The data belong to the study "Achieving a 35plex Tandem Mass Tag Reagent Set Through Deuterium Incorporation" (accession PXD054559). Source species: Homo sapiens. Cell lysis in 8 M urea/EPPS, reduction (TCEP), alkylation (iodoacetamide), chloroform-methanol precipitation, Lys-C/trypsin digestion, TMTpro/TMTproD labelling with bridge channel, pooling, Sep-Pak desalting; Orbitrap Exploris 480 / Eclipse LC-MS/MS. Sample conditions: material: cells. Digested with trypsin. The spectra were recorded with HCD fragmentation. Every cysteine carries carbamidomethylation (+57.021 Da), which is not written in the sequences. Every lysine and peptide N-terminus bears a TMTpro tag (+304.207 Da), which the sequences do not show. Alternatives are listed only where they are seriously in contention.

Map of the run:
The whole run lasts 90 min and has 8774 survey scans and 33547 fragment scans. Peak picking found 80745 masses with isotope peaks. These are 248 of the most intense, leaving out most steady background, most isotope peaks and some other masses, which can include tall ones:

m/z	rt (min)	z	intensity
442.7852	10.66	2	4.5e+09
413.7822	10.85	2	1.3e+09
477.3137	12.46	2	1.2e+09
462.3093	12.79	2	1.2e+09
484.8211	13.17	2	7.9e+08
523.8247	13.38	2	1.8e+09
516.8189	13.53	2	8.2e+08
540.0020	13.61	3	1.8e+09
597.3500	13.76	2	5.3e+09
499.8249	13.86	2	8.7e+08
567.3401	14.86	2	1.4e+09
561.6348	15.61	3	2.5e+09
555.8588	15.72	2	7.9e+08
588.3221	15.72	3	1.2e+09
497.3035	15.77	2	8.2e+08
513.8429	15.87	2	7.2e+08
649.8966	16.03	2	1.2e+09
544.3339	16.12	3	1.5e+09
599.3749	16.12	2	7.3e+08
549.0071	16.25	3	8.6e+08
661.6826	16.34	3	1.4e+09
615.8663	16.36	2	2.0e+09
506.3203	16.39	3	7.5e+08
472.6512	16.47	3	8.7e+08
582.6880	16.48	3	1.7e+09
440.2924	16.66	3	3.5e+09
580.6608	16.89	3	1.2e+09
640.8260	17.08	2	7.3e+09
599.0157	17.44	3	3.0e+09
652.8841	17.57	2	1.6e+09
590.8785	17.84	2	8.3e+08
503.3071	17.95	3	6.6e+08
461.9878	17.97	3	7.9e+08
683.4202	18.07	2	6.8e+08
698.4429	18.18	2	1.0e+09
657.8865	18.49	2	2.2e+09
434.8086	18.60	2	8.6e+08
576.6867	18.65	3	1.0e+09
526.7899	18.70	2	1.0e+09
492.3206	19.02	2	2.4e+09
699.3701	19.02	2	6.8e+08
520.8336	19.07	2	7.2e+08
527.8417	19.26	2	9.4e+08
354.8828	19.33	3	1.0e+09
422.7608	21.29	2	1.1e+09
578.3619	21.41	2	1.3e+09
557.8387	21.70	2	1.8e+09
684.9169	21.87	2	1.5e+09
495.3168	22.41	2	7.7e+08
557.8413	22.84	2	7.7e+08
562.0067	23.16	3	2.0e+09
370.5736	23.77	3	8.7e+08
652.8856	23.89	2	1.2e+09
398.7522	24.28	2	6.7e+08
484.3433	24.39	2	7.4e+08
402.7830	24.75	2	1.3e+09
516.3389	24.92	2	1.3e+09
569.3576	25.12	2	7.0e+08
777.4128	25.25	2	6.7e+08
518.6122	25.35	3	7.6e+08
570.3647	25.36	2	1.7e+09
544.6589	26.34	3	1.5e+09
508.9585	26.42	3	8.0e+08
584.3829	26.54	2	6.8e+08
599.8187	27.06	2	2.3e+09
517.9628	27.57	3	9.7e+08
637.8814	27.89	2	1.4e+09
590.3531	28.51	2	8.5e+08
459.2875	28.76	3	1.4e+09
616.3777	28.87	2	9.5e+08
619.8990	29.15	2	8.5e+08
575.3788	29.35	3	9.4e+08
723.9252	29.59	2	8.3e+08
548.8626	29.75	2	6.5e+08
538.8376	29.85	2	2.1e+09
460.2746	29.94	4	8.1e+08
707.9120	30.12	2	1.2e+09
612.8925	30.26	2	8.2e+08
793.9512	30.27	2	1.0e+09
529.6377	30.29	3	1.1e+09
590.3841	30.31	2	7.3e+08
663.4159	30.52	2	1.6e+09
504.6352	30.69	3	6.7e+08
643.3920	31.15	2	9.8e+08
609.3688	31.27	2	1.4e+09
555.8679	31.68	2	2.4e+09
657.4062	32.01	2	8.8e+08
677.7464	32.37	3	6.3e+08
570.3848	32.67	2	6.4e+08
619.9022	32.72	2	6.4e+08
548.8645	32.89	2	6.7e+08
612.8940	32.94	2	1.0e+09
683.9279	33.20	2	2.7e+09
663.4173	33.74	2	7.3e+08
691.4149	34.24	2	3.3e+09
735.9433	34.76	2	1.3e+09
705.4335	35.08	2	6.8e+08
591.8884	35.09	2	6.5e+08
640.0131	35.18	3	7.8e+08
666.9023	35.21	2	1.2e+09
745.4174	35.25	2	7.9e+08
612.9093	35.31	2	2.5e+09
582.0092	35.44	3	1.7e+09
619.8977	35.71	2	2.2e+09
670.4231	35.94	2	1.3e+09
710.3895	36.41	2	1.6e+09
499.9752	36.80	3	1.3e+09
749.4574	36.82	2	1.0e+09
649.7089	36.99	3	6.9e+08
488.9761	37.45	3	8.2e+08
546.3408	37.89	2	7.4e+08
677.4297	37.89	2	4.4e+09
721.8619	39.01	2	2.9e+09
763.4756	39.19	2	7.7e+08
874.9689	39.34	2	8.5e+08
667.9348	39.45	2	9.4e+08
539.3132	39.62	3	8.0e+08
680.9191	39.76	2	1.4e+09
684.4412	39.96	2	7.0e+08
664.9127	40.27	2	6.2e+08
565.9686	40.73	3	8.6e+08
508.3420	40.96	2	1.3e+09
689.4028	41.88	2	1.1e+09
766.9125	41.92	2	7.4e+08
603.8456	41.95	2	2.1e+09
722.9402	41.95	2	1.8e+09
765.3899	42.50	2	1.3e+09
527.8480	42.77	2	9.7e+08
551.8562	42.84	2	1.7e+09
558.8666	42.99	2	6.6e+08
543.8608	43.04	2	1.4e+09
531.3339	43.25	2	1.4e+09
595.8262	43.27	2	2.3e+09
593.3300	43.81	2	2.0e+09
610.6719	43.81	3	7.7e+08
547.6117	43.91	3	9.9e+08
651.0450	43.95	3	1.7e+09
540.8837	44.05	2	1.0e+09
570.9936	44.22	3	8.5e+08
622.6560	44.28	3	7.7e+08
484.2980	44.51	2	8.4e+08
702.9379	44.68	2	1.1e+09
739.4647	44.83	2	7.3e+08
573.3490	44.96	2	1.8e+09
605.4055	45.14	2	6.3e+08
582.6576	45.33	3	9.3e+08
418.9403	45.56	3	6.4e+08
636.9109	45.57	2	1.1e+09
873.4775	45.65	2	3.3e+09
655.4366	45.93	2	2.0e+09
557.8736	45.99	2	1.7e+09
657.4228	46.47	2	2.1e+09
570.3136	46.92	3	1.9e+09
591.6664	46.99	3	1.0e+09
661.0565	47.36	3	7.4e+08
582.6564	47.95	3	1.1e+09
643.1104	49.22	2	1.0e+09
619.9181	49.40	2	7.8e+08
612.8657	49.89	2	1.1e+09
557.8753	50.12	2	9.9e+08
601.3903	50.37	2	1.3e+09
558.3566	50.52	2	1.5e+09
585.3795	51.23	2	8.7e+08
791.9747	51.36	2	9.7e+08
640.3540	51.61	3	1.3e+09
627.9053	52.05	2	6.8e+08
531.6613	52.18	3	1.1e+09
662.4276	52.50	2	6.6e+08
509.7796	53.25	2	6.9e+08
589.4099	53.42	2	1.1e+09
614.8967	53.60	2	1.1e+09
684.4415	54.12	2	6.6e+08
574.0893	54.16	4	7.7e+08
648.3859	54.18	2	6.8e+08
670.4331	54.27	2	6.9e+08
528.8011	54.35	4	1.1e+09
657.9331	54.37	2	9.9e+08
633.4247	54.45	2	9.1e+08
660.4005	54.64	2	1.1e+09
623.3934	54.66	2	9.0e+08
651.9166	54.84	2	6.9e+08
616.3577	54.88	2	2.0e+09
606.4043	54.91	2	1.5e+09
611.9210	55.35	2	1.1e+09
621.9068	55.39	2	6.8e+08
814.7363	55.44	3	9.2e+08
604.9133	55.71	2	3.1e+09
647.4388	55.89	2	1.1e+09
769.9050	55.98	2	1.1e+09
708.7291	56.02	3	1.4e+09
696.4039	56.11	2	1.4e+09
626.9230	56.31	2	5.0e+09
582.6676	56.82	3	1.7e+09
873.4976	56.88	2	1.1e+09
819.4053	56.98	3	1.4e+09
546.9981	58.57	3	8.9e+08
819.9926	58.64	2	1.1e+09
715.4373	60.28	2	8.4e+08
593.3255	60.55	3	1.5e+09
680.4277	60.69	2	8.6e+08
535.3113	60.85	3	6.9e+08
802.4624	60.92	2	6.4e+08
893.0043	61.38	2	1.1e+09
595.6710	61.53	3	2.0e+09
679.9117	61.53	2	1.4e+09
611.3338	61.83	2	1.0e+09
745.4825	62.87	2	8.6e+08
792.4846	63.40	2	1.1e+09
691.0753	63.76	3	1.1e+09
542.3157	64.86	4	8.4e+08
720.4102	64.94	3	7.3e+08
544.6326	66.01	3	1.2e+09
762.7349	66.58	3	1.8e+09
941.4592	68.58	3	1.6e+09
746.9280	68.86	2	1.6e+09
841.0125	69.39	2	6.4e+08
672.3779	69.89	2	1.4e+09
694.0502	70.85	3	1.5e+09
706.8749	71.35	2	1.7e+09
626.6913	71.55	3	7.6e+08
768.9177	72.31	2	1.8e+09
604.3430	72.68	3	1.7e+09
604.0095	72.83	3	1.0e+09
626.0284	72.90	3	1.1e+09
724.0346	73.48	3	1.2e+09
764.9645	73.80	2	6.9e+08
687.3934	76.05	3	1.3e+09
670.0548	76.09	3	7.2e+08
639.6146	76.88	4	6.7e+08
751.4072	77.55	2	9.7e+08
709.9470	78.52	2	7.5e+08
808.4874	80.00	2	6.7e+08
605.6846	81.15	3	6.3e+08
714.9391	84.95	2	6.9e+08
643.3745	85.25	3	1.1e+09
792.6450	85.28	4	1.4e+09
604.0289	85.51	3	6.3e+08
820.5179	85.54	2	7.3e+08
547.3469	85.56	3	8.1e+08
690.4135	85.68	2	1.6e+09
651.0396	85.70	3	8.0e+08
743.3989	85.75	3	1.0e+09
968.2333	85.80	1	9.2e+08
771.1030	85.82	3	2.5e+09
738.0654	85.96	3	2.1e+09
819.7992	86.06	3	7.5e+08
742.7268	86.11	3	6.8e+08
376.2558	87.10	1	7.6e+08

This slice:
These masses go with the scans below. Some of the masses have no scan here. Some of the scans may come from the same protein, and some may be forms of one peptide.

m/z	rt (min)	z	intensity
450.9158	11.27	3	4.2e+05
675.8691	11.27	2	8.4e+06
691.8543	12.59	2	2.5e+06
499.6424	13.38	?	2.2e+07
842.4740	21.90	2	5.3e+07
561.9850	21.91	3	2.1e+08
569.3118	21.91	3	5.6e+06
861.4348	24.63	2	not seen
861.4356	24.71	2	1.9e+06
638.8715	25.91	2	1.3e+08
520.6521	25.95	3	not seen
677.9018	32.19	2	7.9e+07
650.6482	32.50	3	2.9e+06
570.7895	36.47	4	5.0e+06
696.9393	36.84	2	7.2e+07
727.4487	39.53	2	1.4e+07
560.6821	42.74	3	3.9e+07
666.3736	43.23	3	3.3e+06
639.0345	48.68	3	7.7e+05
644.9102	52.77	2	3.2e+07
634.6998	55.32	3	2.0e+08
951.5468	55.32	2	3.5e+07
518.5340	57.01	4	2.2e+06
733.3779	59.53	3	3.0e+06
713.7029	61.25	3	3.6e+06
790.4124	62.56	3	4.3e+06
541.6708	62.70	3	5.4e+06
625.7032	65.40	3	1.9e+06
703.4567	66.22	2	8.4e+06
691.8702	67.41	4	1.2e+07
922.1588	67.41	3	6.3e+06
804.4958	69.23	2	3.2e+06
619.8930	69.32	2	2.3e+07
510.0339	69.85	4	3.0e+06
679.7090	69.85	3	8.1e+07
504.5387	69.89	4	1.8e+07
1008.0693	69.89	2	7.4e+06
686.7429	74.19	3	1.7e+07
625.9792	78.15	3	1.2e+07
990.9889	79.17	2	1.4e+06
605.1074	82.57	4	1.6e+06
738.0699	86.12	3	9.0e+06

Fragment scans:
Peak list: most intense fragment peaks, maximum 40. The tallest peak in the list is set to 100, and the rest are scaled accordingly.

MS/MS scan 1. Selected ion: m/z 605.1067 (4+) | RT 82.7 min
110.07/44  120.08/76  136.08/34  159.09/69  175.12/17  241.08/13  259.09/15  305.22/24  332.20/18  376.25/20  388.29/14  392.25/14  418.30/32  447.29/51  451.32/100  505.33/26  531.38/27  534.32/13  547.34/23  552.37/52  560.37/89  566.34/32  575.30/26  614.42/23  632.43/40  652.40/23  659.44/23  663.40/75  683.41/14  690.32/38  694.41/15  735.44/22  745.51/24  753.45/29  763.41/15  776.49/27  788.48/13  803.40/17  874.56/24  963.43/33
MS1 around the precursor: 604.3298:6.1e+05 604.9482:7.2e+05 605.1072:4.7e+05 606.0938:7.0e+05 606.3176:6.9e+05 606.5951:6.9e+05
Ion assignments:
* 451.32 = y(1)
* 566.34 = y(2)
* 663.40 = y(3)
* 332.20 = y(3)^2
* 776.49 = y(4)
* 376.25 = b(1)
* 447.29 = b(2)
* 560.37 = b(3)
* 659.44 = b(4)
* 110.07 = imm(H)
* 305.22 = intact tag
Likeliest peptide: AALVGGTTM(ox)IIGHVLPDK
Match probability: 0.90
Protein: Dihydropyrimidinase-related protein 5 (DPYSL5, Q9BPU6)

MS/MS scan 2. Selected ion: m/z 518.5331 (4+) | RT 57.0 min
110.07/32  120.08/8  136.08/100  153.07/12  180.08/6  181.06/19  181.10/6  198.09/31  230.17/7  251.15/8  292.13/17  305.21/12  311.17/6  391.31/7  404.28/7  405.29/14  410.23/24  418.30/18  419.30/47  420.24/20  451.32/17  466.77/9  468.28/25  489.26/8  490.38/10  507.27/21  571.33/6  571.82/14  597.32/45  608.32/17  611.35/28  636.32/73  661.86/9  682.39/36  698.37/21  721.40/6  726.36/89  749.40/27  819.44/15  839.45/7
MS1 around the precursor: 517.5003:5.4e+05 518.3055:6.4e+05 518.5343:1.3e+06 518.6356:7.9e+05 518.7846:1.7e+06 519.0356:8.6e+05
Ion assignments:
* 451.32 = y(1)
* 611.35 = y(2)
* 682.39 = y(3)
* 819.44 = y(4)
* 410.23 = y(4)^2
* 466.77 = y(5)^2
* 661.86 = y(8)^2
* 420.24 = b(1)
* 507.27 = b(2)
* 636.32 = b(3)
* 749.40 = b(4)
* 571.82 = y(7)-17^2
* 489.26 = b(2)-18
* 608.32 = a(3)
* 721.40 = a(4)
* 251.15 = LH internal
* 292.13 = YQ internal
* 110.07 = imm(H)
* 136.08 = imm(Y)
* 305.21 = intact tag
Likeliest peptide: DSELYQVLHACK
Match probability: 0.99
Protein: Dihydropyrimidinase-related protein 5 (DPYSL5, Q9BPU6)

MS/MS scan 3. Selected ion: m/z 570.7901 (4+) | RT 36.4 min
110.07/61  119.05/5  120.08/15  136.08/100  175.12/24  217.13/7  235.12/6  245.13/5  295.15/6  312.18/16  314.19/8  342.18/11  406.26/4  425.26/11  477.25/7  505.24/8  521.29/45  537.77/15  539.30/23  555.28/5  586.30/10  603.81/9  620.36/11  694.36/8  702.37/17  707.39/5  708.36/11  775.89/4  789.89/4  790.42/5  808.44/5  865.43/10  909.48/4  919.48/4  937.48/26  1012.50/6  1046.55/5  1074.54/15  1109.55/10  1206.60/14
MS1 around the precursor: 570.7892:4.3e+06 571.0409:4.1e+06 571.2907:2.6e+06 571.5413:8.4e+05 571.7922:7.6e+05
Ion assignments:
* 175.12 = y(1)
* 312.18 = y(2)
* 425.26 = y(3)
* 539.30 = y(4)
* 702.37 = y(5)
* 865.43 = y(6)
* 1012.50 = y(7)
* 1109.55 = y(8)
* 555.28 = y(8)^2
* 1206.60 = y(9)
* 603.81 = y(9)^2
* 406.26 = b(1)
* 521.29 = b(2)
* 620.36 = b(3)
* 707.39 = b(4)
* 808.44 = b(5)
* 937.48 = b(6)
* 1074.54 = b(7)
* 537.77 = b(7)^2
* 586.30 = b(8)^2
* 708.36 = b(10)^2
* 789.89 = b(11)^2
* 295.15 = y(2)-17
* 919.48 = b(6)-18
* 909.48 = a(6)
* 1046.55 = a(7)
* 217.13 = PF-28 internal
* 235.12 = HP internal
* 245.13 = PF internal
* 342.18 = PPF internal
* 505.24 = PPFY internal
* 110.07 = imm(H)
* 120.08 = imm(F)
* 136.08 = imm(Y)
Likeliest peptide: TDVSTEHPPFYYNIHR
Match probability: 0.99
Protein: tRNA (guanine(27)-N(2))-dimethyltransferase (TRMT1L, Q7Z2T5)

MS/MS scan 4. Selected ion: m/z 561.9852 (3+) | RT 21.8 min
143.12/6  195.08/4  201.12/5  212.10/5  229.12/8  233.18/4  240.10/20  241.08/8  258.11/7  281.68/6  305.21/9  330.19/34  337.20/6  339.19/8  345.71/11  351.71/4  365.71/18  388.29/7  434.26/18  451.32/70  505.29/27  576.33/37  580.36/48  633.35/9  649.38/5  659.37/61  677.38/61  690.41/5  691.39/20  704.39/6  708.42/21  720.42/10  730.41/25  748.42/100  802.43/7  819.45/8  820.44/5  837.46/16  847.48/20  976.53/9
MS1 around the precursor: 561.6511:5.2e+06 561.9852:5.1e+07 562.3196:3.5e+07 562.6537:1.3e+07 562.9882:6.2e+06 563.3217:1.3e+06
Ion assignments:
* 451.32 = y(1)
* 580.36 = y(2)
* 708.42 = y(3)
* 837.46 = y(4)
* 434.26 = b(1)
* 505.29 = b(2)
* 576.33 = b(3)
* 677.38 = b(4)
* 748.42 = b(5)
* 847.48 = b(6)
* 976.53 = b(7)
* 281.68 = y(2)-18^2
* 690.41 = y(3)-18
* 691.39 = y(3)-17
* 345.71 = y(3)-18^2
* 819.45 = y(4)-18
* 820.44 = y(4)-17
* 659.37 = b(4)-18
* 730.41 = b(5)-18
* 649.38 = a(4)
* 720.42 = a(5)
* 201.12 = VE-28 internal
* 229.12 = VE internal
* 240.10 = EQ-18 internal
* 258.11 = EQ internal
* 305.21 = intact tag
Likeliest peptide: EAATAVEQEK
Match probability: 0.99
Protein: BAG family molecular chaperone regulator 2 (BAG2, O95816)

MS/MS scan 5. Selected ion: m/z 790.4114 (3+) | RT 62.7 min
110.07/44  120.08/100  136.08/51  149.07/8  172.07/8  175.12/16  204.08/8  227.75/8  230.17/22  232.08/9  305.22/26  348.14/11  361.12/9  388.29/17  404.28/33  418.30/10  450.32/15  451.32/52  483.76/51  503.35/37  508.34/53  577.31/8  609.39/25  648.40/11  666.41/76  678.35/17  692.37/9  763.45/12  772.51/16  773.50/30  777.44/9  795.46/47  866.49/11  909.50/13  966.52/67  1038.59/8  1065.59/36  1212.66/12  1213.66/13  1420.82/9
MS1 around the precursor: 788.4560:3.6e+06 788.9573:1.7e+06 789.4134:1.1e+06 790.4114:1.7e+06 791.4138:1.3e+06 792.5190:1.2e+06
Ion assignments:
* 451.32 = y(1)
* 508.34 = y(2)
* 609.39 = y(3)
* 866.49 = y(6)
* 404.28 = b(1)
* 503.35 = b(2)
* 666.41 = b(3)
* 795.46 = b(4)
* 909.50 = b(5)
* 966.52 = b(6)
* 1065.59 = b(7)
* 1212.66 = b(8)
* 648.40 = b(3)-18
* 777.44 = b(4)-18
* 172.07 = NG internal
* 204.08 = CA-28 internal
* 232.08 = CA internal
* 361.12 = CAE internal
* 120.08 = imm(F)
* 136.08 = imm(Y)
* 305.22 = intact tag
* 1213.66 = b(8) isotope
Likeliest peptide: VVYENGVFMCAEGTGK
Match probability: 0.99
Protein: Dihydropyrimidinase-related protein 5 (DPYSL5, Q9BPU6)

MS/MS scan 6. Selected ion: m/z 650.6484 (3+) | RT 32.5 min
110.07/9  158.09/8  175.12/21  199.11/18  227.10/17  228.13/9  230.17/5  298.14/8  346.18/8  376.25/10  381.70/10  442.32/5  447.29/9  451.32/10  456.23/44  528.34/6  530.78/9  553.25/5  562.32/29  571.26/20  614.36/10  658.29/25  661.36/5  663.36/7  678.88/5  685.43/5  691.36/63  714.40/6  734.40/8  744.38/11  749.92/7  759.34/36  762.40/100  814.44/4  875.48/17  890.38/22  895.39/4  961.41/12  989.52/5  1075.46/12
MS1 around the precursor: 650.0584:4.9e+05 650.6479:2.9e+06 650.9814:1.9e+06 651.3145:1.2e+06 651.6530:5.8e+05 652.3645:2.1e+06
Ion assignments:
* 175.12 = y(1)
* 456.23 = y(4)
* 571.26 = y(5)
* 658.29 = y(6)
* 759.34 = y(7)
* 890.38 = y(8)
* 961.41 = y(9)
* 1075.46 = y(10)
* 376.25 = b(1)
* 447.29 = b(2)
* 562.32 = b(3)
* 691.36 = b(4)
* 762.40 = b(5)
* 875.48 = b(6)
* 989.52 = b(7)
* 158.09 = y(1)-17
* 553.25 = y(5)-18
* 744.38 = b(5)-18
* 663.36 = a(4)
* 734.40 = a(5)
* 228.13 = LN internal
* 110.07 = imm(H)
Likeliest peptide: AADEALNAMTSN(deam)GSHR
Match probability: 0.99
Protein: Stromal interaction molecule 1 (STIM1, Q13586)

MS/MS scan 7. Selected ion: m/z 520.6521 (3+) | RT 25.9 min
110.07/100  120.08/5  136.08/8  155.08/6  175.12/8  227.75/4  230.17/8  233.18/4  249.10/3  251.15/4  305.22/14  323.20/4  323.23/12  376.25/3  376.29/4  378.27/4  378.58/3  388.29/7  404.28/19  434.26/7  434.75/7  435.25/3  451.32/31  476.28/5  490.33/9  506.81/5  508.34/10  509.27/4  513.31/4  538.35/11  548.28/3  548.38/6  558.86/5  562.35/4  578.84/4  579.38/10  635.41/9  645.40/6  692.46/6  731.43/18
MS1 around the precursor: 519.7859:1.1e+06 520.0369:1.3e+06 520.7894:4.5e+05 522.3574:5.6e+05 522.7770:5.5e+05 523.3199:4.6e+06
Ion assignments:
* 451.32 = y(1)
* 579.38 = y(2)
* 692.46 = y(3)
* 578.84 = y(7)^2
* 404.28 = b(1)
* 731.43 = b(4)
* 434.75 = b(5)^2
* 562.35 = y(2)-17
* 376.29 = a(1)
* 251.15 = HL internal
* 110.07 = imm(H)
* 305.22 = intact tag
Likeliest peptide: VPTEHLQK
Match probability: 0.99
Protein: CASP8-associated protein 2 (CASP8AP2, Q9UKL3)

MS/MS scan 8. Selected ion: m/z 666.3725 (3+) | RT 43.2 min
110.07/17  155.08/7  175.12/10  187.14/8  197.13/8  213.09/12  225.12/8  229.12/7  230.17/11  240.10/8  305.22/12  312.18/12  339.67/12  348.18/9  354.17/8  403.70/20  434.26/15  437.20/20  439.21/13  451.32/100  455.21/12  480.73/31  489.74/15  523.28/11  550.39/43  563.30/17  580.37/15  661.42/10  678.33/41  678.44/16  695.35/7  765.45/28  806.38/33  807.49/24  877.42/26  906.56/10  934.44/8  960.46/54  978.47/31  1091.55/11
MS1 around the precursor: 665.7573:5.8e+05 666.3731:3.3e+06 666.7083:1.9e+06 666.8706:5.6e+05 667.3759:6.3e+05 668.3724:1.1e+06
Ion assignments:
* 451.32 = y(1)
* 550.39 = y(2)
* 678.44 = y(3)
* 807.49 = y(4)
* 906.56 = y(5)
* 434.26 = b(1)
* 563.30 = b(2)
* 678.33 = b(3)
* 806.38 = b(4)
* 877.42 = b(5)
* 978.47 = b(6)
* 1091.55 = b(7)
* 661.42 = y(3)-17
* 960.46 = b(6)-18
* 229.12 = VE internal
* 305.22 = intact tag
Likeliest peptide: EEDQATLVEQVK
Match probability: 0.99
Protein: Serine/Arginine-related protein 53 (RSRC1, Q96IZ7)

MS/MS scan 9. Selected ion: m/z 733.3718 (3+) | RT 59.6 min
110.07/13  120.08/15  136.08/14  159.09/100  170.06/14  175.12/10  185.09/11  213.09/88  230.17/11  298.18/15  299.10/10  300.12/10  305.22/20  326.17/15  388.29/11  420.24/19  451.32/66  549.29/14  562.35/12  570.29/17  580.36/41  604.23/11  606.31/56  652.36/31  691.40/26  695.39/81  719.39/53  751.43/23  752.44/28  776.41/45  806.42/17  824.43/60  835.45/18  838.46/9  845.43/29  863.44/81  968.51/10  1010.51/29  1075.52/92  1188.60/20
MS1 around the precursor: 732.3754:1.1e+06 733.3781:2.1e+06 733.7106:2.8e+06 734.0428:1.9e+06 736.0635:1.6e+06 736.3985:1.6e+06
Ion assignments:
* 451.32 = y(1)
* 580.36 = y(2)
* 695.39 = y(3)
* 824.43 = y(4)
* 1010.51 = y(5)
* 420.24 = b(1)
* 549.29 = b(2)
* 606.31 = b(3)
* 719.39 = b(4)
* 776.41 = b(5)
* 863.44 = b(6)
* 1075.52 = b(8)
* 1188.60 = b(9)
* 562.35 = y(2)-18
* 806.42 = y(4)-18
* 845.43 = b(6)-18
* 691.40 = a(4)
* 835.45 = a(6)
* 185.09 = SP internal
* 213.09 = PD internal
* 300.12 = SPD internal
* 326.17 = PDI internal
* 159.09 = imm(W)
* 305.22 = intact tag
Likeliest peptide: DEGIGSPDIWEDEK
Match probability: 0.90
Protein: Transcription factor AP-4 (TFAP4, Q01664)

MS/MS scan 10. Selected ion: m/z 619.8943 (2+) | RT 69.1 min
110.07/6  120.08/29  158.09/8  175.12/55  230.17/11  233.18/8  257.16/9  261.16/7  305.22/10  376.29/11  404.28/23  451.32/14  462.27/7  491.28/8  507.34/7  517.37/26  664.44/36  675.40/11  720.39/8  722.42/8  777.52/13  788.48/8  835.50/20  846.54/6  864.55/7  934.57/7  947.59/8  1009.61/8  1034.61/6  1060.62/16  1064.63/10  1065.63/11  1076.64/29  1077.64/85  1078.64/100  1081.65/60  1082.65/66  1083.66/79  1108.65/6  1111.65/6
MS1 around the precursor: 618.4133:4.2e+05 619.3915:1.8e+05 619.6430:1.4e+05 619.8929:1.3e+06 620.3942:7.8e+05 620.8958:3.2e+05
Ion assignments:
* 175.12 = y(1)
* 462.27 = y(4)
* 722.42 = y(6)
* 835.50 = y(7)
* 404.28 = b(1)
* 517.37 = b(2)
* 664.44 = b(3)
* 777.52 = b(4)
* 864.55 = b(5)
* 158.09 = y(1)-17
* 257.16 = y(2)-17
* 846.54 = b(5)-18
* 947.59 = b(6)-18
* 376.29 = a(1)
* 120.08 = imm(F)
* 305.22 = intact tag
Likeliest peptide: VLFLSTVR
Match probability: 0.99
Protein: Probable helicase with zinc finger domain (HELZ, P42694)

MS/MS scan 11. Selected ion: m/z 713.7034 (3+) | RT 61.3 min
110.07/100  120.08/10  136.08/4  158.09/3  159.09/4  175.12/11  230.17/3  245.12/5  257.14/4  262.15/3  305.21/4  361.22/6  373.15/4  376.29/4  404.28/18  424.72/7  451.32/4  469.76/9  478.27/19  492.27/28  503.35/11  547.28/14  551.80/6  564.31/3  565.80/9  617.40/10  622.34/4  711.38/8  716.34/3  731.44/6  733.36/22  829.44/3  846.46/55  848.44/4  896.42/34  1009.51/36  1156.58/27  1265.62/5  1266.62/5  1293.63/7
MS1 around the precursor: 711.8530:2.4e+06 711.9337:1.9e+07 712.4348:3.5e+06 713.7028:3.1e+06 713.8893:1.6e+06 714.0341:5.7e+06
Ion assignments:
* 175.12 = y(1)
* 262.15 = y(2)
* 361.22 = y(3)
* 547.28 = y(5)
* 733.36 = y(6)
* 896.42 = y(7)
* 1009.51 = y(8)
* 1156.58 = y(9)
* 1293.63 = y(10)
* 404.28 = b(1)
* 503.35 = b(2)
* 617.40 = b(3)
* 731.44 = b(4)
* 846.46 = b(5)
* 492.27 = b(6)^2
* 565.80 = b(7)^2
* 622.34 = b(8)^2
* 158.09 = y(1)-17
* 245.12 = y(2)-17
* 716.34 = y(6)-17
* 829.44 = b(5)-17
* 376.29 = a(1)
* 373.15 = WGE internal
* 110.07 = imm(H)
* 120.08 = imm(F)
* 136.08 = imm(Y)
* 159.09 = imm(W)
* 305.21 = intact tag
Likeliest peptide: VVNNDHFLYWGEVSR
Match probability: 0.99
Protein: Rho GTPase-activating protein 35 (ARHGAP35, Q9NRY4)

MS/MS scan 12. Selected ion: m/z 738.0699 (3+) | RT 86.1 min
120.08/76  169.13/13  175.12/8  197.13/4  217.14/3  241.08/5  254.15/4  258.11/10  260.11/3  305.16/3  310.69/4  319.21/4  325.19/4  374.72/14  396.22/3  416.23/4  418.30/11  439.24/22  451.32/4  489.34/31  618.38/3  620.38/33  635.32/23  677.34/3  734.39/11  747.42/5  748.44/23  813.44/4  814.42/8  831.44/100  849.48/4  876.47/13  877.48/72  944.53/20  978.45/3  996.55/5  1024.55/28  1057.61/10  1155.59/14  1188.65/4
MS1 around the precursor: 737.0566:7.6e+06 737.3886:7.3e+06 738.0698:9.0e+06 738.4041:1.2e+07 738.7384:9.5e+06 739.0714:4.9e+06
Ion assignments:
* 175.12 = y(1)
* 635.32 = y(6)
* 734.39 = y(7)
* 831.44 = y(8)
* 416.23 = y(8)^2
* 944.53 = y(9)
* 1057.61 = y(10)
* 1188.65 = y(11)
* 418.30 = b(1)
* 489.34 = b(2)
* 620.38 = b(3)
* 748.44 = b(4)
* 877.48 = b(5)
* 1024.55 = b(6)
* 1155.59 = b(7)
* 305.16 = y(2)-17
* 814.42 = y(8)-17
* 849.48 = a(5)
* 996.55 = a(6)
* 169.13 = PV-28 internal
* 197.13 = PV internal
* 254.15 = PVG internal
* 258.11 = QE internal
* 260.11 = MQ internal
* 325.19 = PVGA internal
* 396.22 = PVGAA internal
* 120.08 = imm(F)
Likeliest peptide: LAMQEFMILPVGAANFR
Match probability: 0.99
Protein: Alpha-enolase (ENO1, P06733)

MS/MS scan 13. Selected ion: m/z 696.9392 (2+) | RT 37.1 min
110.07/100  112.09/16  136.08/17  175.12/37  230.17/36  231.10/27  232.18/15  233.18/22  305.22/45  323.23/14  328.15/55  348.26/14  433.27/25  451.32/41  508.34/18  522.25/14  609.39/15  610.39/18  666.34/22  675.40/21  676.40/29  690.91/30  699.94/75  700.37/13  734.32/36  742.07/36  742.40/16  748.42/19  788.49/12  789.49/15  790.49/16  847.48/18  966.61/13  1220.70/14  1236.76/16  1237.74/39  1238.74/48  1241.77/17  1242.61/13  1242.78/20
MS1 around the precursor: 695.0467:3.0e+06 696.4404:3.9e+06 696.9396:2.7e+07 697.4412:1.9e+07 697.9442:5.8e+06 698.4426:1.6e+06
Ion assignments: none
Likeliest peptide: no confident match

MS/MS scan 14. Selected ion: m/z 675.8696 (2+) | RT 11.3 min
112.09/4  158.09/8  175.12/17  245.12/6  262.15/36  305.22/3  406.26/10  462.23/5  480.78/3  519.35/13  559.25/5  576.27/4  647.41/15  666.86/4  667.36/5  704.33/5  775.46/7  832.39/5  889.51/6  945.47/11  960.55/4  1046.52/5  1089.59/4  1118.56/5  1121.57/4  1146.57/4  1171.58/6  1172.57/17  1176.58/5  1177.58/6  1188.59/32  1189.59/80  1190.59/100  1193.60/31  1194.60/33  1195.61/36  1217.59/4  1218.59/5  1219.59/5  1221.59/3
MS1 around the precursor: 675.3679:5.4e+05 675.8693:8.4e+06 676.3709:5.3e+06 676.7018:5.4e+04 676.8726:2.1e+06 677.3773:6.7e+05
Ion assignments:
* 175.12 = y(1)
* 262.15 = y(2)
* 462.23 = y(4)
* 576.27 = y(5)
* 704.33 = y(6)
* 832.39 = y(7)
* 945.47 = y(8)
* 406.26 = b(1)
* 519.35 = b(2)
* 647.41 = b(3)
* 775.46 = b(4)
* 889.51 = b(5)
* 960.55 = b(6)
* 1089.59 = b(7)
* 158.09 = y(1)-17
* 245.12 = y(2)-17
* 559.25 = y(5)-17
* 666.86 = precursor-18^2
* 667.36 = precursor-17^2
* 112.09 = imm(R-17)
* 305.22 = intact tag
Likeliest peptide: TLQQNAESR
Match probability: 0.99
Protein: BAG family molecular chaperone regulator 2 (BAG2, O95816)

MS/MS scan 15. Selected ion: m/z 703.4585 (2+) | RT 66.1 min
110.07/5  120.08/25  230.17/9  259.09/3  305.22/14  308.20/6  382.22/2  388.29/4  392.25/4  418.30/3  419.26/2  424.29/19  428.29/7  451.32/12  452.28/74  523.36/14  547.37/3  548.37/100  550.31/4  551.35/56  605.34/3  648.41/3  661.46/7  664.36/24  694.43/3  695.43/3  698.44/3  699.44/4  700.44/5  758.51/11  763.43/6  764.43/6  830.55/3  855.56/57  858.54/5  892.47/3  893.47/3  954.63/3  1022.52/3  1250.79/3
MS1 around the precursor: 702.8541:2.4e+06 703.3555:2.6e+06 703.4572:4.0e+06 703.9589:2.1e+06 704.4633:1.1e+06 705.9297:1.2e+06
Ion assignments:
* 451.32 = y(1)
* 548.37 = y(2)
* 661.46 = y(3)
* 758.51 = y(4)
* 855.56 = y(5)
* 428.29 = y(5)^2
* 954.63 = y(6)
* 452.28 = b(1)
* 551.35 = b(2)
* 648.41 = b(3)
* 858.54 = b(5)
* 424.29 = a(1)
* 523.36 = a(2)
* 830.55 = a(5)
* 308.20 = PPI internal
* 120.08 = imm(F)
* 305.22 = intact tag
Likeliest peptide: FVPPIPK
Match probability: 0.99
Protein: Fidgetin-like protein 1 (FIGNL1, Q6PIW4)

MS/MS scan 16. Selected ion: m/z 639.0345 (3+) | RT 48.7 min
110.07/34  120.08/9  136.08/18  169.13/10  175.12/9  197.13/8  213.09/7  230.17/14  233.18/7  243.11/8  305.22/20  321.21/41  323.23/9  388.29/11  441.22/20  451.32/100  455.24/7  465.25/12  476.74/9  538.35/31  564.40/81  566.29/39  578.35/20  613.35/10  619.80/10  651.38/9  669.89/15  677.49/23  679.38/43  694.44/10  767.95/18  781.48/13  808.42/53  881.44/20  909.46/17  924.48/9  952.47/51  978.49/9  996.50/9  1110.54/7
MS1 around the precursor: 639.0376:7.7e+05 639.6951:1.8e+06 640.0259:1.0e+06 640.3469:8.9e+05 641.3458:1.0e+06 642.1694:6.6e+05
Ion assignments:
* 451.32 = y(1)
* 564.40 = y(2)
* 677.49 = y(3)
* 465.25 = b(1)
* 566.29 = b(2)
* 679.38 = b(3)
* 808.42 = b(4)
* 909.46 = b(5)
* 996.50 = b(6)
* 1110.54 = b(7)
* 978.49 = b(6)-18
* 651.38 = a(3)
* 243.11 = NQ internal
* 305.22 = intact tag
Likeliest peptide: CTLETSNQLLK
Match probability: 0.99
Protein: tRNA dimethylallyltransferase (TRIT1, Q9H3H1)

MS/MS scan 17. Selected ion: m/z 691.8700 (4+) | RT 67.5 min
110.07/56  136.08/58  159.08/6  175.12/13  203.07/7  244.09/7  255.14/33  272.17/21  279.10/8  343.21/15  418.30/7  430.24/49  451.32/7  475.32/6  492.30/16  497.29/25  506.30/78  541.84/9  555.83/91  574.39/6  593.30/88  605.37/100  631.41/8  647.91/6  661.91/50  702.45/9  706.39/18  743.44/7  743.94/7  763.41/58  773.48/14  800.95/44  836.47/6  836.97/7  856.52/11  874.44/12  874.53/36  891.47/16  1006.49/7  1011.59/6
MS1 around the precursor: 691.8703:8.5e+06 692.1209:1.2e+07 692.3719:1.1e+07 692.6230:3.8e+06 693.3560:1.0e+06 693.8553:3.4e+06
Ion assignments:
* 175.12 = y(1)
* 272.17 = y(2)
* 343.21 = y(3)
* 430.24 = y(4)
* 593.30 = y(5)
* 706.39 = y(6)
* 763.41 = y(7)
* 891.47 = y(8)
* 1006.49 = y(9)
* 418.30 = b(1)
* 475.32 = b(2)
* 574.39 = b(3)
* 631.41 = b(4)
* 702.45 = b(5)
* 773.48 = b(6)
* 874.53 = b(7)
* 1011.59 = b(8)
* 506.30 = b(8)^2
* 555.83 = b(9)^2
* 605.37 = b(10)^2
* 661.91 = b(11)^2
* 743.44 = b(12)^2
* 800.95 = b(13)^2
* 836.47 = b(14)^2
* 255.14 = y(2)-17
* 874.44 = y(8)-17
* 856.52 = b(7)-18
* 497.29 = b(8)-18^2
* 159.08 = AS internal
* 203.07 = SD internal
* 244.09 = DQ internal
* 279.10 = YD internal
* 110.07 = imm(H)
* 136.08 = imm(Y)
* 743.94 = b(12)^2 isotope
* 836.97 = b(14)^2 isotope
Likeliest peptide: LGVGAATHVVIYDASDQGLYSAPR
Match probability: 0.99
Protein: 3-mercaptopyruvate sulfurtransferase (MPST, P25325)

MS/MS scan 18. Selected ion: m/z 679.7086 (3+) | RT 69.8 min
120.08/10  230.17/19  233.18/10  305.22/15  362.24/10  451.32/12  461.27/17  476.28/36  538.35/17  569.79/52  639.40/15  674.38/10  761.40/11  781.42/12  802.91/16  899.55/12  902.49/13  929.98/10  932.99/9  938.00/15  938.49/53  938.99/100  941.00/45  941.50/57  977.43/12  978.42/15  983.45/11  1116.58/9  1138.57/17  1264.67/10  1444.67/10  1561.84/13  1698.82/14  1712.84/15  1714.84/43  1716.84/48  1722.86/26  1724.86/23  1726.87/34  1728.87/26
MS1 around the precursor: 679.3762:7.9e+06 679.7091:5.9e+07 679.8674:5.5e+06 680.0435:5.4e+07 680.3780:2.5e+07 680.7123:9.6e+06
Ion assignments:
* 451.32 = y(1)
* 538.35 = y(2)
* 639.40 = y(3)
* 899.55 = y(5)
* 1264.67 = y(8)
* 1561.84 = y(11)
* 781.42 = y(11)^2
* 362.24 = b(1)
* 476.28 = b(2)
* 674.38 = b(4)
* 902.49 = b(6)
* 1138.57 = b(8)
* 120.08 = imm(F)
* 305.22 = intact tag
Likeliest peptide: GNPTVEVDLFTSK and a sodium ion in place of a proton (+21.982 Da), position not fixed by the fragments
Match probability: 0.90
Protein: Alpha-enolase (ENO1, P06733)

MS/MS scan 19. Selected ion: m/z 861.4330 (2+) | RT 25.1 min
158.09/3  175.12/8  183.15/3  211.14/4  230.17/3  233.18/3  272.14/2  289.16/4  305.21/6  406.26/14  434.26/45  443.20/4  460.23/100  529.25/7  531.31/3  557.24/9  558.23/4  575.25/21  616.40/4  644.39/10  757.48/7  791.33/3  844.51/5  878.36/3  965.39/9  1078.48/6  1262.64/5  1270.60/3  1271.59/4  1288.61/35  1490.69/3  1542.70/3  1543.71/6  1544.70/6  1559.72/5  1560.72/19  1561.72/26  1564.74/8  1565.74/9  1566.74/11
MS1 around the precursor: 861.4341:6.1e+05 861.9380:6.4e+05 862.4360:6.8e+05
Ion assignments:
* 175.12 = y(1)
* 289.16 = y(3)
* 460.23 = y(5)
* 575.25 = y(6)
* 791.33 = y(8)
* 878.36 = y(9)
* 965.39 = y(10)
* 1078.48 = y(11)
* 1288.61 = y(13)
* 434.26 = b(1)
* 531.31 = b(2)
* 644.39 = b(3)
* 757.48 = b(4)
* 844.51 = b(5)
* 1262.64 = b(9)
* 158.09 = y(1)-17
* 272.14 = y(3)-17
* 443.20 = y(5)-17
* 558.23 = y(6)-17
* 1270.60 = y(13)-18
* 1271.59 = y(13)-17
* 406.26 = a(1)
* 616.40 = a(3)
* 183.15 = PL-28 internal
* 211.14 = PL internal
* 305.21 = intact tag
Likeliest peptide: EPLLSSSEN(deam)GNGGR
Match probability: 0.99
Protein: Rho guanine nucleotide exchange factor 1 (ARHGEF1, Q92888)

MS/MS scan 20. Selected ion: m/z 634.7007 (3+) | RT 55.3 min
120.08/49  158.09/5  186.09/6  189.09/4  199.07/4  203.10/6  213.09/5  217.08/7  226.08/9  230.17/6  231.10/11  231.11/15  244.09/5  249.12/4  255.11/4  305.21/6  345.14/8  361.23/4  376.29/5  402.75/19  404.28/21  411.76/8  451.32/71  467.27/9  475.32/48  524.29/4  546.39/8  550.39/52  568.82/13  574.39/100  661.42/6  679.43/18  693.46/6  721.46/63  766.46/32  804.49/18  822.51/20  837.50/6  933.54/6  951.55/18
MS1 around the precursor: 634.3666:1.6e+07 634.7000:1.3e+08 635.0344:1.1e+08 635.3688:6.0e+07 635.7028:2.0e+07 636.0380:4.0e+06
Ion assignments:
* 451.32 = y(1)
* 550.39 = y(2)
* 679.43 = y(3)
* 766.46 = y(4)
* 837.50 = y(5)
* 404.28 = b(1)
* 475.32 = b(2)
* 574.39 = b(3)
* 721.46 = b(4)
* 822.51 = b(5)
* 951.55 = b(6)
* 661.42 = y(3)-18
* 467.27 = y(6)-18^2
* 804.49 = b(5)-18
* 933.54 = b(6)-18
* 376.29 = a(1)
* 546.39 = a(3)
* 693.46 = a(4)
* 158.09 = NA-28 internal
* 186.09 = NA internal
* 189.09 = SE-28 internal
* 199.07 = SE-18 internal
* 203.10 = TE-28 internal
* 213.09 = TE-18 internal
* 217.08 = SE internal
* 226.08 = EN-18 internal
* 231.10 = TE internal
* 231.11 = FT-18 internal
* 244.09 = EN internal
* 249.12 = FT internal
* 345.14 = TEN internal
* 120.08 = imm(F)
* 305.21 = intact tag
Likeliest peptide: VAVFTENASEVK
Match probability: 0.99
Protein: Large ribosomal subunit protein uL1m (MRPL1, Q9BYD6)

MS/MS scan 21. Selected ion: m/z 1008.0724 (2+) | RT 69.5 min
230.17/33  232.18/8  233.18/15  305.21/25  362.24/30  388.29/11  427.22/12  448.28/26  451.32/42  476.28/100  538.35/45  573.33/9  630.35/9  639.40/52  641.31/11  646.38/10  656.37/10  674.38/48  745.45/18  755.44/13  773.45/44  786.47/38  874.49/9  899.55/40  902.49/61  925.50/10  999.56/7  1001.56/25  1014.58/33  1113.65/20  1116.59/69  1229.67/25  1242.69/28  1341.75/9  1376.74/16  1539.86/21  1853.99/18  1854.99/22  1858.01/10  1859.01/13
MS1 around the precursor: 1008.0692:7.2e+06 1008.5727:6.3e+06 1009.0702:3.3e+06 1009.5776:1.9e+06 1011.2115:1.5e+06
Relative to scan 18, the neutral mass is about 21.97 Da lighter. Recurring here: scan 18's b(1), b(2), b(4), b(6), y(1), y(2), y(3) and y(5). Shifted by that mass: scan 18's b(8) to 1116.59, y(8) to 1242.69, y(11) to 1539.86.
Ion assignments:
* 451.32 = y(1)
* 538.35 = y(2)
* 639.40 = y(3)
* 786.47 = y(4)
* 899.55 = y(5)
* 1014.58 = y(6)
* 1113.65 = y(7)
* 1242.69 = y(8)
* 1341.75 = y(9)
* 1539.86 = y(11)
* 362.24 = b(1)
* 476.28 = b(2)
* 573.33 = b(3)
* 674.38 = b(4)
* 773.45 = b(5)
* 902.49 = b(6)
* 1001.56 = b(7)
* 1116.59 = b(8)
* 1229.67 = b(9)
* 1376.74 = b(10)
* 656.37 = b(4)-18
* 755.44 = b(5)-18
* 448.28 = a(2)
* 646.38 = a(4)
* 745.45 = a(5)
* 874.49 = a(6)
* 999.56 = precursor-17^2
* 427.22 = PTVE internal
* 641.31 = PTVEVD internal
* 305.21 = intact tag
Likeliest peptide: GNPTVEVDLFTSK
Match probability: 0.99
Protein: Alpha-enolase (ENO1, P06733)

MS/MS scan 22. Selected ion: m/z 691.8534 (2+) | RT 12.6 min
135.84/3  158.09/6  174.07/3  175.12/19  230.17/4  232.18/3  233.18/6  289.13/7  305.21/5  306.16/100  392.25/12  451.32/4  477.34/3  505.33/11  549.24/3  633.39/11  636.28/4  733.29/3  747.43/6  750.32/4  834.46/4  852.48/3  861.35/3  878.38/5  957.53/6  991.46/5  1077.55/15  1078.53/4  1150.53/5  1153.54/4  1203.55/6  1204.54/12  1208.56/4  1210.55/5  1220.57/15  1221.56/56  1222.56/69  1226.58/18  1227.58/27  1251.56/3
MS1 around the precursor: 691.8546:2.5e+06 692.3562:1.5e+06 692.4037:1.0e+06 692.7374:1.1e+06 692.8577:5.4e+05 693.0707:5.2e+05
Ion assignments:
* 175.12 = y(1)
* 306.16 = y(2)
* 549.24 = y(4)
* 636.28 = y(5)
* 750.32 = y(6)
* 878.38 = y(7)
* 991.46 = y(8)
* 392.25 = b(1)
* 505.33 = b(2)
* 633.39 = b(3)
* 747.43 = b(4)
* 834.46 = b(5)
* 1077.55 = b(7)
* 158.09 = y(1)-17
* 289.13 = y(2)-17
* 733.29 = y(6)-17
* 861.35 = y(7)-17
* 477.34 = a(2)
* 305.21 = intact tag
Likeliest peptide: SIQNSQDMR
Match probability: 0.99
Protein: BAG family molecular chaperone regulator 2 (BAG2, O95816)

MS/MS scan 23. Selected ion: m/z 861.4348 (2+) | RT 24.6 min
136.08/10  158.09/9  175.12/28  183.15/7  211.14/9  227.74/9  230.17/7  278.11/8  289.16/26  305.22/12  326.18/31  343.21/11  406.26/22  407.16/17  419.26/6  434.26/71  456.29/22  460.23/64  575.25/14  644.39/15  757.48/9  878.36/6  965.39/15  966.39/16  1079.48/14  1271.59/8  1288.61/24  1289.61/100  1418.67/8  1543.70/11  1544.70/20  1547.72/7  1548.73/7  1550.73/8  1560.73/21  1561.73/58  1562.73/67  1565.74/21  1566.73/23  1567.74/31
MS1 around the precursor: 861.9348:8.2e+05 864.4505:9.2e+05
Same precursor as scan 19 and at about the same time. Recurring here: scan 19's b(4), y(1), y(3), y(5), y(6), y(9), y(10) and y(13).
Ion assignments:
* 175.12 = y(1)
* 289.16 = y(3)
* 460.23 = y(5)
* 575.25 = y(6)
* 878.36 = y(9)
* 965.39 = y(10)
* 1288.61 = y(13)
* 434.26 = b(1)
* 644.39 = b(3)
* 757.48 = b(4)
* 158.09 = y(1)-17
* 1271.59 = y(13)-17
* 406.26 = a(1)
* 305.22 = intact tag
* 966.39 = y(10) isotope
Likeliest peptide: EPLLSSSEN(deam)GNGGR
Match probability: 0.95
Protein: Rho guanine nucleotide exchange factor 1 (ARHGEF1, Q92888)

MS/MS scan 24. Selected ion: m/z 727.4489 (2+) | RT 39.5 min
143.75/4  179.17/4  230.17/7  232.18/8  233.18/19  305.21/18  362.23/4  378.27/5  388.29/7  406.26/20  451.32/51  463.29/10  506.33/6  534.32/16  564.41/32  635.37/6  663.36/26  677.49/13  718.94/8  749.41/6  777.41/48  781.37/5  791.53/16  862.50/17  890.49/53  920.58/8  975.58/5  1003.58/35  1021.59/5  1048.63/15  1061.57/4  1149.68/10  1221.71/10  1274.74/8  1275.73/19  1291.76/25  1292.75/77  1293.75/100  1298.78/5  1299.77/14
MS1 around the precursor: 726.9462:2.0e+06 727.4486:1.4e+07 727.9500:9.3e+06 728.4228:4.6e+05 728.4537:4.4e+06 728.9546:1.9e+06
Ion assignments:
* 451.32 = y(1)
* 564.41 = y(2)
* 677.49 = y(3)
* 791.53 = y(4)
* 920.58 = y(5)
* 1048.63 = y(7)
* 406.26 = b(1)
* 463.29 = b(2)
* 534.32 = b(3)
* 663.36 = b(4)
* 777.41 = b(5)
* 890.49 = b(6)
* 1003.58 = b(7)
* 378.27 = a(1)
* 506.33 = a(3)
* 635.37 = a(4)
* 749.41 = a(5)
* 862.50 = a(6)
* 975.58 = a(7)
* 718.94 = precursor-17^2
* 305.21 = intact tag
Likeliest peptide: TGAENLLK
Match probability: 0.99
Protein: Rhophilin-2 (RHPN2, Q8IUC4)

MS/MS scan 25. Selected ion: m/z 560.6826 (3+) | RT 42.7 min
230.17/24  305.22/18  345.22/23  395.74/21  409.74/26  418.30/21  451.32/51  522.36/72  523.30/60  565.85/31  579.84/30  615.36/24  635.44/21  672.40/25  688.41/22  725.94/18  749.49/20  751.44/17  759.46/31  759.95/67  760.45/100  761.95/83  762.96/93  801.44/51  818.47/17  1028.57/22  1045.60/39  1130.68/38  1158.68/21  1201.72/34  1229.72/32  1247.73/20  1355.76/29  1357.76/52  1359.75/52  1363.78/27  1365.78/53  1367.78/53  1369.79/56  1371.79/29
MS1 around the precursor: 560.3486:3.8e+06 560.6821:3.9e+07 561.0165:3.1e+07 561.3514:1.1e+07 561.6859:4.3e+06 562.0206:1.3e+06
Ion assignments:
* 451.32 = y(1)
* 522.36 = y(2)
* 635.44 = y(3)
* 749.49 = y(4)
* 418.30 = b(1)
* 345.22 = b(3)^2
* 818.47 = b(4)
* 409.74 = b(4)^2
* 1045.60 = b(6)
* 523.30 = b(6)^2
* 1158.68 = b(7)
* 579.84 = b(7)^2
* 1229.72 = b(8)
* 615.36 = b(8)^2
* 672.40 = b(3)-17
* 801.44 = b(4)-17
* 1028.57 = b(6)-17
* 1130.68 = a(7)
* 1201.72 = a(8)
* 305.22 = intact tag
Likeliest peptide: LRDEINLAK
Match probability: 0.99
Protein: Stromal interaction molecule 1 (STIM1, Q13586)

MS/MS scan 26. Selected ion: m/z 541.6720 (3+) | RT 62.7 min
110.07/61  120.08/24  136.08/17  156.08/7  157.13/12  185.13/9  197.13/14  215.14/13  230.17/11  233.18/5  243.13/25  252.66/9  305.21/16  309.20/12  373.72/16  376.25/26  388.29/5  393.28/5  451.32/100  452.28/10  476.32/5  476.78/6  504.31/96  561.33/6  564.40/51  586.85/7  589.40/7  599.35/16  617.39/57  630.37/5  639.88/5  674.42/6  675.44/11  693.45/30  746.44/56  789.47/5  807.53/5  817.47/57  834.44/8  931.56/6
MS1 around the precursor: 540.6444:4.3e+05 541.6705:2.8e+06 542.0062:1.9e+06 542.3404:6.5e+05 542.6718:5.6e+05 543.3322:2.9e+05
Ion assignments:
* 451.32 = y(1)
* 564.40 = y(2)
* 693.45 = y(3)
* 376.25 = b(1)
* 504.31 = b(2)
* 617.39 = b(3)
* 746.44 = b(4)
* 817.47 = b(5)
* 675.44 = y(3)-18
* 476.32 = a(2)
* 589.40 = a(3)
* 157.13 = AL-28 internal
* 185.13 = AL internal
* 215.14 = LE-28 internal
* 243.13 = LE internal
* 305.21 = intact tag
Likeliest peptide: AQLEALELK
Match probability: 0.99
Protein: Probable helicase with zinc finger domain (HELZ, P42694)

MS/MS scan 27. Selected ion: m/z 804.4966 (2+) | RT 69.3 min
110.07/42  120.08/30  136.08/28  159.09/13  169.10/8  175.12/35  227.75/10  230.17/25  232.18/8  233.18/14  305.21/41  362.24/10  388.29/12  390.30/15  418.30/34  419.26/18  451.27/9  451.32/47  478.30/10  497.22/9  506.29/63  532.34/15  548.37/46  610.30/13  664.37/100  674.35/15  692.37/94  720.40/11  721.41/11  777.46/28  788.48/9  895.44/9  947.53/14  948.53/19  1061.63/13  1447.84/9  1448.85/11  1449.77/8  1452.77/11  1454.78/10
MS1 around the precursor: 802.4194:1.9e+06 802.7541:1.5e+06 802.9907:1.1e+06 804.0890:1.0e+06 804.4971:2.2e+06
Ion assignments:
* 451.32 = y(1)
* 548.37 = y(2)
* 419.26 = b(1)
* 506.29 = b(2)
* 947.53 = b(6)
* 478.30 = a(2)
* 305.21 = intact tag
Likeliest peptide: NSIGRDIPK
Match probability: 0.90
Protein: Large ribosomal subunit protein uL1m (MRPL1, Q9BYD6)

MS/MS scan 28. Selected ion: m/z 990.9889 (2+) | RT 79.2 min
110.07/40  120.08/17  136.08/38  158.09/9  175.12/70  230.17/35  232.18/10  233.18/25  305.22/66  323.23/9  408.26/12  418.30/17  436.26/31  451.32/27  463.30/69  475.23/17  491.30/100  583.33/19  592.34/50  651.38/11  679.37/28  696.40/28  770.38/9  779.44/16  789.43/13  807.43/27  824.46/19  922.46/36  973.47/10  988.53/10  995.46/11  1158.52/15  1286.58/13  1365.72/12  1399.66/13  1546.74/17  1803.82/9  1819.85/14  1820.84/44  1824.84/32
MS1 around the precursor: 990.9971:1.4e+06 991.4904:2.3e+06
Ion assignments:
* 175.12 = y(1)
* 475.23 = y(4)
* 436.26 = b(1)
* 583.33 = b(2)
* 696.40 = b(3)
* 824.46 = b(4)
* 158.09 = y(1)-17
* 807.43 = b(4)-17
* 408.26 = a(1)
* 120.08 = imm(F)
* 136.08 = imm(Y)
* 305.22 = intact tag
Likeliest peptide: MFLQYYLNEQGDR
Match probability: 0.90
Protein: H/ACA ribonucleoprotein complex subunit 3 (NOP10, Q9NPE3)

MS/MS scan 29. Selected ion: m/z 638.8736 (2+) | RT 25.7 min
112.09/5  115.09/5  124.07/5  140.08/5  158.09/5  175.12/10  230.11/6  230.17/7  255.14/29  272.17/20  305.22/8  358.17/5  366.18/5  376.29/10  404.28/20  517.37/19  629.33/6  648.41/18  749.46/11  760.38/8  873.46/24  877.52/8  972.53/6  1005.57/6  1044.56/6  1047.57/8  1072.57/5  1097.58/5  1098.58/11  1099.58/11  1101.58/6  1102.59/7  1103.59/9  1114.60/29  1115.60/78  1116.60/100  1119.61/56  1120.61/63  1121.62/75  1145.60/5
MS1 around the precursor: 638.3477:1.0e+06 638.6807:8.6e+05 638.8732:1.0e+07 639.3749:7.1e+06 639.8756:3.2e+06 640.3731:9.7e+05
Ion assignments:
* 175.12 = y(1)
* 272.17 = y(2)
* 629.33 = y(5)
* 760.38 = y(6)
* 873.46 = y(7)
* 404.28 = b(1)
* 517.37 = b(2)
* 648.41 = b(3)
* 749.46 = b(4)
* 877.52 = b(5)
* 1005.57 = b(6)
* 158.09 = y(1)-17
* 255.14 = y(2)-17
* 376.29 = a(1)
* 358.17 = TQQ internal
* 112.09 = imm(R-17)
* 305.22 = intact tag
Likeliest peptide: VLMTQQPR
Match probability: 0.99
Protein: H/ACA ribonucleoprotein complex subunit 3 (NOP10, Q9NPE3)

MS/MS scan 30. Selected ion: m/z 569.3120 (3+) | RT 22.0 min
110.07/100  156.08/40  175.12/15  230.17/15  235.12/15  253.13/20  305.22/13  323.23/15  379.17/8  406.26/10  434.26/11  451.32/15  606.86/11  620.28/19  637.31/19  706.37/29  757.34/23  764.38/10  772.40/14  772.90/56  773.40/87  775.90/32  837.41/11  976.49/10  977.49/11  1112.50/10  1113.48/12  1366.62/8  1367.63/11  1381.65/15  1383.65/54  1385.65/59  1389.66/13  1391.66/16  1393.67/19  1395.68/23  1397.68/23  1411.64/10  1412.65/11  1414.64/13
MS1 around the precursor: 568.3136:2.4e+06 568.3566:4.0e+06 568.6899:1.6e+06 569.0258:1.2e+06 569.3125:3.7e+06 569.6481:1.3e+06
Ion assignments: none
Likeliest peptide: unidentified

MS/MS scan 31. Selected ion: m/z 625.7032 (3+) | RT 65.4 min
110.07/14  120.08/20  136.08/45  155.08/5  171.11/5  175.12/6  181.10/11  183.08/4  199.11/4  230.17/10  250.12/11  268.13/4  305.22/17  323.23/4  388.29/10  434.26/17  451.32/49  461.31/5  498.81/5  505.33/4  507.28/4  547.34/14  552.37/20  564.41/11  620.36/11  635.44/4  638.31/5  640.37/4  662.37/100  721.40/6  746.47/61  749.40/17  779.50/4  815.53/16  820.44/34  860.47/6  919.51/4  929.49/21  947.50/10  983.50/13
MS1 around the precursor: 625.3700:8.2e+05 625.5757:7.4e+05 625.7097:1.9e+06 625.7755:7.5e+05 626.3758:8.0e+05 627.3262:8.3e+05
Ion assignments: none
Likeliest peptide: none found

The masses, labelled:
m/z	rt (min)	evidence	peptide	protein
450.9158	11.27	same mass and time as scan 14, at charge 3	TLQQNAESR	BAG2
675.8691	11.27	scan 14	TLQQNAESR	BAG2
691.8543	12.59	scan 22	SIQNSQDMR	BAG2
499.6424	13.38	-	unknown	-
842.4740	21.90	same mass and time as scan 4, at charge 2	EAATAVEQEK	BAG2
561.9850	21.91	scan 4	EAATAVEQEK	BAG2
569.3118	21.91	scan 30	unknown	-
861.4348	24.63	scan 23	EPLLSSSEN(deam)GNGGR	ARHGEF1
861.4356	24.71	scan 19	EPLLSSSEN(deam)GNGGR	ARHGEF1
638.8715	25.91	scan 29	VLMTQQPR	NOP10
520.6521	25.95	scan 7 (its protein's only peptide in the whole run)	VPTEHLQK	CASP8AP2 (rests on one peptide)
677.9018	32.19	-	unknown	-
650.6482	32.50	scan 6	AADEALNAMTSN(deam)GSHR	STIM1
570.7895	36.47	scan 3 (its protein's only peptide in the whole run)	TDVSTEHPPFYYNIHR	TRMT1L (rests on one peptide)
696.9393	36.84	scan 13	unknown	-
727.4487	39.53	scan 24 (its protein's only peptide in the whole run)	TGAENLLK	RHPN2 (rests on one peptide)
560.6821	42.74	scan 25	LRDEINLAK	STIM1
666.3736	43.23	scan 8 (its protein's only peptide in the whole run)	EEDQATLVEQVK	RSRC1 (rests on one peptide)
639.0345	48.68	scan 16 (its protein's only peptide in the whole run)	CTLETSNQLLK	TRIT1 (rests on one peptide)
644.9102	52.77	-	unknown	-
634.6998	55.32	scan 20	VAVFTENASEVK	MRPL1
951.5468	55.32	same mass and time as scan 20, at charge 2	VAVFTENASEVK	MRPL1
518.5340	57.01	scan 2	DSELYQVLHACK	DPYSL5
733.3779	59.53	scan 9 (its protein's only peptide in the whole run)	DEGIGSPDIWEDEK	TFAP4 (rests on one peptide)
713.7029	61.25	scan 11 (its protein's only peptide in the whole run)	VVNNDHFLYWGEVSR	ARHGAP35 (rests on one peptide)
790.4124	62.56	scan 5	VVYENGVFMCAEGTGK	DPYSL5
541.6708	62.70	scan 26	AQLEALELK	HELZ
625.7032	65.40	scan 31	unknown	-
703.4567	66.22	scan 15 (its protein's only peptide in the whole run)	FVPPIPK	FIGNL1 (rests on one peptide)
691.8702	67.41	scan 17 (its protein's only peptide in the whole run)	LGVGAATHVVIYDASDQGLYSAPR	MPST (rests on one peptide)
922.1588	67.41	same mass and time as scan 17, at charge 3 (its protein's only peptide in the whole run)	LGVGAATHVVIYDASDQGLYSAPR	MPST (rests on one peptide)
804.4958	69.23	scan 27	NSIGRDIPK	MRPL1
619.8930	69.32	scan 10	VLFLSTVR	HELZ
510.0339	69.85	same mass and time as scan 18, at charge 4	GNPTVEVDLFTSK + a sodium ion in place of a proton (+21.982 Da) (site open)	ENO1
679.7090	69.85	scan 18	GNPTVEVDLFTSK plus a sodium ion in place of a proton (+21.982 Da), site not determined	ENO1
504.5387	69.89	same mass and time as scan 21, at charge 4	GNPTVEVDLFTSK	ENO1
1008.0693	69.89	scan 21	GNPTVEVDLFTSK	ENO1
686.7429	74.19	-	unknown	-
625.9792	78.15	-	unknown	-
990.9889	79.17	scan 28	MFLQYYLNEQGDR	NOP10
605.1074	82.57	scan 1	AALVGGTTM(ox)IIGHVLPDK	DPYSL5
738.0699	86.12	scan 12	LAMQEFMILPVGAANFR	ENO1

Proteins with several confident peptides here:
- Scans 1, 2 and 5: 3 peptides of Dihydropyrimidinase-related protein 5 (DPYSL5, Q9BPU6). These scans cover residues 88-105, 171-182 and 445-460 of its 564 residues.
- Scans 4, 14 and 22: 3 peptides of BAG family molecular chaperone regulator 2 (BAG2, O95816). These scans cover residues 44-53, 62-70 and 201-209 of its 211 residues.
- Scans 6 and 25: 2 peptides of Stromal interaction molecule 1 (STIM1, Q13586). These scans cover residues 286-294 and 543-558 of its 685 residues.
- Scans 10 and 26: 2 peptides of Probable helicase with zinc finger domain (HELZ, P42694). These scans cover residues 990-997 and 1087-1095 of its 1942 residues.
- Scans 12, 18 and 21: 2 peptides of Alpha-enolase (ENO1, P06733). These scans cover residues 16-28 and 163-179 of its 434 residues.
- Scans 20 and 27: 2 peptides of Large ribosomal subunit protein uL1m (MRPL1, Q9BYD6). These scans cover residues 157-168 and 224-232 of its 325 residues.
- Scans 28 and 29: 2 peptides of H/ACA ribonucleoprotein complex subunit 3 (NOP10, Q9NPE3). These scans cover residues 1-13 and 54-61 of its 64 residues.